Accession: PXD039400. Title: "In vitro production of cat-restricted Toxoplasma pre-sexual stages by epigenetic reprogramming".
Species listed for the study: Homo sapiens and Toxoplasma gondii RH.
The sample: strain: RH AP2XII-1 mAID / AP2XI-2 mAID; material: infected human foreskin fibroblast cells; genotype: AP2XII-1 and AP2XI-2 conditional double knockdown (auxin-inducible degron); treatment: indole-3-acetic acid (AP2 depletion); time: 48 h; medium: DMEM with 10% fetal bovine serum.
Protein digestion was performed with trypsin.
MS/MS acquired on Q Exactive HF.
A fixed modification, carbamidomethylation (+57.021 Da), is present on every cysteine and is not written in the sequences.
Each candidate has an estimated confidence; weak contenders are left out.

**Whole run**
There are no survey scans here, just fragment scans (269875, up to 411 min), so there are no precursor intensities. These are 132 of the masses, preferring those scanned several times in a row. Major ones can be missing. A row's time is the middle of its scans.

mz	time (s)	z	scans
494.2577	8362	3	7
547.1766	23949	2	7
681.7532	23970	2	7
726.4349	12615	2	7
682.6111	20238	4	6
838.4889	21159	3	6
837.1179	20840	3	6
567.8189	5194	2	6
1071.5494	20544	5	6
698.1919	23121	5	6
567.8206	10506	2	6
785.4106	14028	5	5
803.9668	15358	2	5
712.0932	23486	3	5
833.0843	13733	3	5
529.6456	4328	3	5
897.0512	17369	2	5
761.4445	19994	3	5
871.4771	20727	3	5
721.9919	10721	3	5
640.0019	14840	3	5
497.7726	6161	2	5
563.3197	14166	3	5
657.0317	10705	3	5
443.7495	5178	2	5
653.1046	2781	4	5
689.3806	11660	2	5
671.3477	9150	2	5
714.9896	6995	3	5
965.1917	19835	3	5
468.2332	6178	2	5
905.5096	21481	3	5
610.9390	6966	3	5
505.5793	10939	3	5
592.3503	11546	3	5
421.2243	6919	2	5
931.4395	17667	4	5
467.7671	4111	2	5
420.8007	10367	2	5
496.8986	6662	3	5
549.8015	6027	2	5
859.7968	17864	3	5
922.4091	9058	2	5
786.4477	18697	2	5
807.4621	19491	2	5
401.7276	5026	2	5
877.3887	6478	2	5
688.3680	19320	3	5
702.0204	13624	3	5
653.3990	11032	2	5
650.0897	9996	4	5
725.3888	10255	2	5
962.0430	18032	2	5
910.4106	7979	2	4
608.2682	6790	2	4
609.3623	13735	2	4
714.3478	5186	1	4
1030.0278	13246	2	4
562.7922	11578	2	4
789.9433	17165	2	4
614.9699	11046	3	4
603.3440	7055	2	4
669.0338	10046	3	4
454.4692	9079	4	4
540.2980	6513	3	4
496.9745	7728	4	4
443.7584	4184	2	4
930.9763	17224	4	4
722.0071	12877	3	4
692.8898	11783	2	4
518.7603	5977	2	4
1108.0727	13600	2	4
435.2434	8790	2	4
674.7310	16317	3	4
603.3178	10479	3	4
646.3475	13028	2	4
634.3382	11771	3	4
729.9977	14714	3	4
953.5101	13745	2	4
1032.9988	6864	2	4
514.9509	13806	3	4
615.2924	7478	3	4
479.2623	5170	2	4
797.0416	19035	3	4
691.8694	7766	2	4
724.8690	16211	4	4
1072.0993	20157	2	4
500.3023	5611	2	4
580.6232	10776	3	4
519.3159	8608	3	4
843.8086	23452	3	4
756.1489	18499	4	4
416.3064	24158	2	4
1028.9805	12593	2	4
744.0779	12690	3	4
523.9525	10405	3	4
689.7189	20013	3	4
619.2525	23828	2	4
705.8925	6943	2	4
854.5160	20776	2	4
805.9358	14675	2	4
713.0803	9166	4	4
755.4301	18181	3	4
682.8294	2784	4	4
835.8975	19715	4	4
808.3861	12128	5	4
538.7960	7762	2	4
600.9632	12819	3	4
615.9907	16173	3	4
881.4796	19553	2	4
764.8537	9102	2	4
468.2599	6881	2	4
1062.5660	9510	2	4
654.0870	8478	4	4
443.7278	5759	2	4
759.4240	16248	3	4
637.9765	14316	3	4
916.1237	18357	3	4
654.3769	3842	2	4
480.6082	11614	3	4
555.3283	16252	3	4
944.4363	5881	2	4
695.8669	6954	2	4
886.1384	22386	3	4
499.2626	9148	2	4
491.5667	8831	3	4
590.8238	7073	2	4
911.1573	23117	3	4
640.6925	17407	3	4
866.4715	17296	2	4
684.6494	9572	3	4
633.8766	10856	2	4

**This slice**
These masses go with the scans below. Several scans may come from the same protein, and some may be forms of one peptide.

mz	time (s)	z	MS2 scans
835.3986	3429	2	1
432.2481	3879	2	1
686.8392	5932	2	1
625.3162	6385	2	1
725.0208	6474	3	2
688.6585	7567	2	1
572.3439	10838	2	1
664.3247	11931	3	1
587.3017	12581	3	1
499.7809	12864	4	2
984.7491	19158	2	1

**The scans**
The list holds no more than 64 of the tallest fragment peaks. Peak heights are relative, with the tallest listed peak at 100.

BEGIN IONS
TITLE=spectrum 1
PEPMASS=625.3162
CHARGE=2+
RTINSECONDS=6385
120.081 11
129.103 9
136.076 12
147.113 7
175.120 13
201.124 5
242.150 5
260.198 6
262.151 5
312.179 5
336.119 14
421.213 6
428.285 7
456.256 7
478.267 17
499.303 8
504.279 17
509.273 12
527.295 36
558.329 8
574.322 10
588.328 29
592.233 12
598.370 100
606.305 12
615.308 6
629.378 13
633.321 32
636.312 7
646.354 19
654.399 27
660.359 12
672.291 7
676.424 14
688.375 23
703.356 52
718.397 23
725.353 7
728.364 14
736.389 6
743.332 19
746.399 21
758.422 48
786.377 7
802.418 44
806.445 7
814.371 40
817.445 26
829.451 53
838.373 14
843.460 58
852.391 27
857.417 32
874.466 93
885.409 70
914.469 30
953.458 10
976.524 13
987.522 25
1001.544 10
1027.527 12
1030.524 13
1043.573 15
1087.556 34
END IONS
Annotation: 829.451 [y8], 758.422 [y7], 629.378 [y6], 1030.524 [y10-NH3], 976.524 [y9], 175.120 [y1], 120.081 [imm. F], 558.329 [y5]
Best candidate: SDAFAEALAQAR - 90%
Source protein: Uncharacterized protein (TGRH88_029650, A0A7J6K848, Toxoplasma gondii)

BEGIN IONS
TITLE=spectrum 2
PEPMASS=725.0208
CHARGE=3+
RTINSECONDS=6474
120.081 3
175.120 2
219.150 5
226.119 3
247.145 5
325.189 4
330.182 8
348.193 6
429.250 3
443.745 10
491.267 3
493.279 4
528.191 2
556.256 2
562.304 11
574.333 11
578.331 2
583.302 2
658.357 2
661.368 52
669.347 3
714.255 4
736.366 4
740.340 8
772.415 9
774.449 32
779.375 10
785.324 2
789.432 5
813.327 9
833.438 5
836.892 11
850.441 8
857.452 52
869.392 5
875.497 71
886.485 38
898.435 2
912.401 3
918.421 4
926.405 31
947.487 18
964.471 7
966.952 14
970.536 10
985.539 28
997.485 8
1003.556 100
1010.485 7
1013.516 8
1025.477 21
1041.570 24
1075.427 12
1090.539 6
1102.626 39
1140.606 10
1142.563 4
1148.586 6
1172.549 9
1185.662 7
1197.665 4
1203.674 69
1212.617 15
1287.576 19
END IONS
Annotation: 661.368 [y6], 886.485 [y8], 926.405 [b8], 1025.477 [b9], 1287.576 [b11], 562.304 [y5], 443.745 [y8^2], 772.415 [y7-NH3], 1172.549 [b10], 997.485 [a9], 740.340 [b6], 1148.586 [y10], 789.432 [y7], 869.392 [b7], 325.189 [PQV internal], 120.081 [imm. F], 491.267 [y4], 528.191 [TCHE internal], 556.256 [PQVAC internal]
Best candidate: VITCHEEGVFDPQVACIAK - 99%
Source protein: Sushi domain-containing protein / SCR repeat-containing protein (BN1205_094080, A0A0F7V482, Toxoplasma gondii)
Probable co-eluting peptide: FVTVQTISGTGALR, charge 2, m/z 725.41; its peaks: 175.120 [y1], 247.145 [b2], 348.193 [b3], 574.333 [y6], 774.449 [y8], 875.497 [y9], 1003.556 [y10], 1102.626 [y11], 1203.674 [y12]

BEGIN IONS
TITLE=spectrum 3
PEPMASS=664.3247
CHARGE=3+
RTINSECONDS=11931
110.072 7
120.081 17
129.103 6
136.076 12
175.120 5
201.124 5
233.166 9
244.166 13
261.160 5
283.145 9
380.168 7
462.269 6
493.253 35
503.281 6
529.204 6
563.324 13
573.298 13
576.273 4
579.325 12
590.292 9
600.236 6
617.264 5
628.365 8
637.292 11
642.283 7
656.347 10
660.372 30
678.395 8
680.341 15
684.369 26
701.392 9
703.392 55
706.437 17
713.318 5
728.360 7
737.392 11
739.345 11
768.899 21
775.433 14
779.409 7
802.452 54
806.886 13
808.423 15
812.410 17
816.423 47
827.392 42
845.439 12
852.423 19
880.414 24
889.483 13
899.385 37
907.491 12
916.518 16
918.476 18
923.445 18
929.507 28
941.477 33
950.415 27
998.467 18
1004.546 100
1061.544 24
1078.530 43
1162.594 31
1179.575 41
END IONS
Annotation: 899.385 [b8], 880.414 [y7], 998.467 [b9], 120.081 [imm. F], 573.298 [y10-H2O^2], 637.292 [y5], 701.392 [y6-CH4SO], 110.072 [imm. H], 642.283 [b5], 529.204 [b4], 713.318 [b6], 175.120 [y1]
Best candidate: HDEFLADAVIDKLDSM[Oxidation]R - 90%
Source protein: Sushi domain-containing protein / SCR repeat-containing protein (BN1205_094080, A0A0F7V482, Toxoplasma gondii)

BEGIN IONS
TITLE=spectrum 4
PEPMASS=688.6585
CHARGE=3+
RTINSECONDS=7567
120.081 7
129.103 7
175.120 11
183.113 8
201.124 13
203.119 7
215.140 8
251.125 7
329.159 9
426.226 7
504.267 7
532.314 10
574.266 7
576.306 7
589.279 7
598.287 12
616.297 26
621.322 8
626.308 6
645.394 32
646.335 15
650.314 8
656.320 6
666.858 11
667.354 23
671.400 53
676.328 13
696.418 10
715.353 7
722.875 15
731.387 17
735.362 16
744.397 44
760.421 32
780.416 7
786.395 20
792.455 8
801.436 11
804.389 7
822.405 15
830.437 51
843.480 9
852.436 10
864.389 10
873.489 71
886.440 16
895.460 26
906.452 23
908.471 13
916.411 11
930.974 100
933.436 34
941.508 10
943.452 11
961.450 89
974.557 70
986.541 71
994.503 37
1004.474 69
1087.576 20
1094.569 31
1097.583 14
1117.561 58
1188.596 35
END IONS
Annotation: 1004.474 [y8], 1117.561 [y9], 1188.596 [y10], 933.436 [y7], 676.328 [y5], 201.124 [a2], 916.411 [y7-NH3], 650.314 [y11-NH3^2], 129.103 [y1-H2O], 120.081 [imm. F], 804.389 [y6]
Best candidate: EVELEM[Oxidation]QALAEQHNFMK isolated at M+1 - 90%
Source protein: Sushi domain-containing protein / SCR repeat-containing protein (BN1205_094080, A0A0F7V482, Toxoplasma gondii)

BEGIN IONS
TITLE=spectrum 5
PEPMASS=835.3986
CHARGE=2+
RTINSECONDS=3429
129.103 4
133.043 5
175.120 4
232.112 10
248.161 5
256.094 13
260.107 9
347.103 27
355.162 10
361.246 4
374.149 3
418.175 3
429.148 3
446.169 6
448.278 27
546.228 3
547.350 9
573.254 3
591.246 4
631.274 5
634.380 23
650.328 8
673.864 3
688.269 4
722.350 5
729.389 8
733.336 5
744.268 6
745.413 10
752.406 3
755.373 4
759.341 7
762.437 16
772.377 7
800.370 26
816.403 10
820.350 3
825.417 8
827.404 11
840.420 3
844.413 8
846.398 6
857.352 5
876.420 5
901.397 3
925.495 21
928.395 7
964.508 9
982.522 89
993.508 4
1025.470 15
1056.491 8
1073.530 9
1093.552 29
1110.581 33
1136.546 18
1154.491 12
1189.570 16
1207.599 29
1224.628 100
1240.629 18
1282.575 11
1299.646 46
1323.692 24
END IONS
Annotation: 1224.628 [y11], 982.522 [y9], 1110.581 [y10], 1207.599 [y11-NH3], 1093.552 [y10-NH3], 347.103 [b3], 448.278 [y4], 1323.692 [y12], 634.380 [y6], 925.495 [y8], 762.437 [y7], 745.413 [y7-NH3], 232.112 [CV-CO internal], 260.107 [CV internal], 964.508 [y9-H2O], 547.350 [y5], 446.169 [b4], 133.043 [imm. C(cam)], 248.161 [y2], 361.246 [y3], 129.103 [y1-H2O], 688.269 [b6], 374.149 [CVN internal], 418.175 [a4]
Best candidate: DACVNQGYQSVSLTK - 99%
Source protein: Sushi domain-containing protein / SCR repeat-containing protein (BN1205_094080, A0A0F7V482, Toxoplasma gondii)

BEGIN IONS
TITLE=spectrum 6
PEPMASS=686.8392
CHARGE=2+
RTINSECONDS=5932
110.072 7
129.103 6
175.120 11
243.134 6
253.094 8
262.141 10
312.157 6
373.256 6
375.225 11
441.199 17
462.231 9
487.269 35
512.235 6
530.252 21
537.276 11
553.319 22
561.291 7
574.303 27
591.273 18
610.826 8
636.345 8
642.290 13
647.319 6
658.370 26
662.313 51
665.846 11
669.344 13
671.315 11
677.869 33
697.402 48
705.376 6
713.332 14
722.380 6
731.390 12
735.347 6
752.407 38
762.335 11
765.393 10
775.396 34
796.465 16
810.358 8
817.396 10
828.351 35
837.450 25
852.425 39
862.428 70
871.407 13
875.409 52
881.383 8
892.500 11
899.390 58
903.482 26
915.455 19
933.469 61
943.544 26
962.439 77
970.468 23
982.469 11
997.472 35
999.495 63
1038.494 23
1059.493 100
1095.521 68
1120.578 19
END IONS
Against scan 3, the neutral mass is about 618.29 Da lighter. Shared peaks include scan 3's b5, b6 and b8.
Annotation: 899.390 [b8], 828.351 [b7], 487.269 [y9-H2O^2], 1120.578 [y10], 441.199 [b8-H2O^2], 713.332 [b6], 642.290 [b5], 731.390 [y7], 375.225 [y3], 262.141 [y2], 253.094 [b2], 881.383 [b8-H2O], 110.072 [imm. H], 129.103 [y1-H2O]
Best candidate: HDEFLADAVIDK - 90%
Source protein: Sushi domain-containing protein / SCR repeat-containing protein (BN1205_094080, A0A0F7V482, Toxoplasma gondii)
Probable co-eluting peptide: EGEPSWDSPWGK, charge 2, m/z 687.80; its peaks: 574.303 [y5], 875.409 [y7], 962.439 [y8], 1059.493 [y9]

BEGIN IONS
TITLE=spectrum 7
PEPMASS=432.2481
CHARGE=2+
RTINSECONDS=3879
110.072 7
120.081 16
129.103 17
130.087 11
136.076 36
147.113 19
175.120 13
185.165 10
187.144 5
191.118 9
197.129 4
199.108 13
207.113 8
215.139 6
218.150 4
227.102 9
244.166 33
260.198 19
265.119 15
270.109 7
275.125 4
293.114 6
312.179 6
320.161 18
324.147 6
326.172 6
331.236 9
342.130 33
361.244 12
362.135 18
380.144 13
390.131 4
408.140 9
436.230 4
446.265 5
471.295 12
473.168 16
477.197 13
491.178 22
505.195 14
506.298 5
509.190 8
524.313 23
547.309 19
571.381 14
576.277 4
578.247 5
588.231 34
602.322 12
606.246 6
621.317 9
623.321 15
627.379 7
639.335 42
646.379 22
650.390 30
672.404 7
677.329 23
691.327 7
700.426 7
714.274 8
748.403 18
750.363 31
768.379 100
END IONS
Annotation: 136.076 [imm. Y], 244.166 [y2], 147.113 [y1], 129.103 [y1-H2O], 265.119 [a2], 571.381 [y5], 602.322 [b5-H2O], 130.087 [y1-NH3], 700.426 [y6], 293.114 [b2]
Best candidate: YETLLPK - 98%
Source protein: Sushi domain-containing protein / SCR repeat-containing protein (BN1205_094080, A0A0F7V482, Toxoplasma gondii)

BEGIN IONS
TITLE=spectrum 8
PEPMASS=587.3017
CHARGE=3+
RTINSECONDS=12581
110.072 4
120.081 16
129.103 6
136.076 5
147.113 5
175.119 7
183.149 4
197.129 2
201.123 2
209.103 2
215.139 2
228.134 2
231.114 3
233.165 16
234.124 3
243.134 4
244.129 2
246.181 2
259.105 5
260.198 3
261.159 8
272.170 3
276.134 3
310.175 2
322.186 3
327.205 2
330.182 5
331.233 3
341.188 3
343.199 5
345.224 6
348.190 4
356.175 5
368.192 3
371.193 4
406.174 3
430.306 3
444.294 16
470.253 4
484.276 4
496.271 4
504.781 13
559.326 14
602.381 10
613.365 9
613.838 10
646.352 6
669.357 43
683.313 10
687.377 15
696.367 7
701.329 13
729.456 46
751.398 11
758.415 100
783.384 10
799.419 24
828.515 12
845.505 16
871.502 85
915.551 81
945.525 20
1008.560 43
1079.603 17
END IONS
Annotation: 758.415 [y7], 871.502 [y8], 1008.560 [y9], 799.419 [y14-H2O^2], 1079.603 [y10], 120.081 [imm. F], 444.294 [y4], 687.377 [y6], 559.326 [y5], 504.781 [y9^2], 751.398 [y13^2], 613.838 [y11^2], 175.119 [y1], 345.224 [y3], 259.105 [b3], 356.175 [FAH internal], 496.271 [y9-NH3^2], 371.193 [y7-NH3^2], 110.072 [imm. H], 406.174 [b4], 322.186 [AHL internal], 276.134 [FQ internal], 209.103 [AH internal]
Best candidate: SGNFQFAHLAQDVLGR - 99%
Source protein: Transmembrane protein (TGRH88_050690, A0A7J6JWS7, Toxoplasma gondii)

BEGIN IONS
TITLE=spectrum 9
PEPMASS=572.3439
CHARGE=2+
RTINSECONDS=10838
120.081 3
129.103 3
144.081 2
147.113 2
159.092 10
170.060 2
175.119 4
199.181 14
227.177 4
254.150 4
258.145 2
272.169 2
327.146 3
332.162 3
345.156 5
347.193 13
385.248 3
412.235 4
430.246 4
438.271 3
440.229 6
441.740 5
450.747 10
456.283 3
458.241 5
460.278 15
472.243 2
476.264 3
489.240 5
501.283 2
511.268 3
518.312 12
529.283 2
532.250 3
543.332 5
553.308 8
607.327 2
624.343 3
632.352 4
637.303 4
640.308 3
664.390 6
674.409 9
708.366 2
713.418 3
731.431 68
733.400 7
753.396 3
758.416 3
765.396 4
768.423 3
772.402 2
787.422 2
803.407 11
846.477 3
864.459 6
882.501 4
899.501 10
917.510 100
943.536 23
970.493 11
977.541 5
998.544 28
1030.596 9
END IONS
Annotation: 917.510 [y8], 731.431 [y7], 460.278 [y4], 199.181 [a2], 347.193 [y3], 159.092 [imm. W], 450.747 [y8-NH3^2], 899.501 [y8-H2O], 674.409 [y6], 1030.596 [y9], 345.156 [WGT internal], 458.241 [LWGT internal], 227.177 [b2], 385.248 [GTII internal], 129.103 [y1-H2O], 327.146 [WGT-H2O internal], 713.418 [y7-H2O], 258.145 [y2-H2O], 147.113 [y1]
Best candidate: LLWGTIIAEK - 99%
Source protein: Sushi domain-containing protein / SCR repeat-containing protein (BN1205_094080, A0A0F7V482, Toxoplasma gondii)

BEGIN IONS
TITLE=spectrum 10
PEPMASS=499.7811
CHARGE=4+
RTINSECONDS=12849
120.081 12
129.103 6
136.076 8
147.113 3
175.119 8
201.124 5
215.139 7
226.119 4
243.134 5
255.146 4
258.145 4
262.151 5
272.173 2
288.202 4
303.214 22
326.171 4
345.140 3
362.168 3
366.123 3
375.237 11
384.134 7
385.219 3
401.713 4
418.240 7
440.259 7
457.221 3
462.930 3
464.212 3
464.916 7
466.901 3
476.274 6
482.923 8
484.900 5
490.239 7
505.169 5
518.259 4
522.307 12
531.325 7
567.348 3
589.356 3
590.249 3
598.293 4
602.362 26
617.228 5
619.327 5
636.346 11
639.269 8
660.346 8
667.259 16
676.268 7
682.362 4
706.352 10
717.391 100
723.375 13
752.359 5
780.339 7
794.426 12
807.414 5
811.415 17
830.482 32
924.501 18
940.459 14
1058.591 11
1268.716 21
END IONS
Annotation: 717.391 [y6], 830.482 [y7], 602.362 [y5], 303.214 [y2], 1268.716 [y11], 1058.591 [y9], 175.119 [y1], 215.139 [a2], 418.240 [y3], 531.325 [y4], 243.134 [b2], 326.171 [PID internal]
Best candidate: IEELDKPIDIIDAIDKR - 99%
Source protein: Sushi domain-containing protein / SCR repeat-containing protein (BN1205_094080, A0A0F7V482, Toxoplasma gondii)

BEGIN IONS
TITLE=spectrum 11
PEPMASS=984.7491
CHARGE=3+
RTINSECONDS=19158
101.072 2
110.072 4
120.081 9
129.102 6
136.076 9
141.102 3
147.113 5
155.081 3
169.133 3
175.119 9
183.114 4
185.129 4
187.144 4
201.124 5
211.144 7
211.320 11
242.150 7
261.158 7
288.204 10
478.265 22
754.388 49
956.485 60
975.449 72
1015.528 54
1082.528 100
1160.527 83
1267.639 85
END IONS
Annotation: no ion series assigned
Best candidate: not identified

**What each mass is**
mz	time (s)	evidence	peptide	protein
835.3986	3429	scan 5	DACVNQGYQSVSLTK	Sushi domain-containing protein / SCR repeat-containing protein (A0A0F7V482)
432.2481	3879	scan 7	YETLLPK	Sushi domain-containing protein / SCR repeat-containing protein (A0A0F7V482)
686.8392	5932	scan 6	HDEFLADAVIDK	Sushi domain-containing protein / SCR repeat-containing protein (A0A0F7V482)
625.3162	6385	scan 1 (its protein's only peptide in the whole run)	SDAFAEALAQAR	Uncharacterized protein (A0A7J6K848) (rests on one peptide)
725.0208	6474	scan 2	VITCHEEGVFDPQVACIAK	Sushi domain-containing protein / SCR repeat-containing protein (A0A0F7V482)
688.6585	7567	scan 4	EVELEM[Oxidation]QALAEQHNFMK isolated at M+1	Sushi domain-containing protein / SCR repeat-containing protein (A0A0F7V482)
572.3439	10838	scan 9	LLWGTIIAEK	Sushi domain-containing protein / SCR repeat-containing protein (A0A0F7V482)
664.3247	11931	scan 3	HDEFLADAVIDKLDSM[Oxidation]R	Sushi domain-containing protein / SCR repeat-containing protein (A0A0F7V482)
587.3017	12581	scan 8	SGNFQFAHLAQDVLGR	Transmembrane protein (A0A7J6JWS7)
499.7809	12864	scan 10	IEELDKPIDIIDAIDKR	Sushi domain-containing protein / SCR repeat-containing protein (A0A0F7V482)
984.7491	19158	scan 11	unassigned	-

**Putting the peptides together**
- Scans 2, 3, 4, 5, 6, 7, 9 and 10: 8 peptides of Sushi domain-containing protein / SCR repeat-containing protein (BN1205_094080, A0A0F7V482, Toxoplasma gondii). These scans cover residues 160-176, 245-261, 283-299, 866-887, 982-991 and 1050-1068 of its 1131 residues.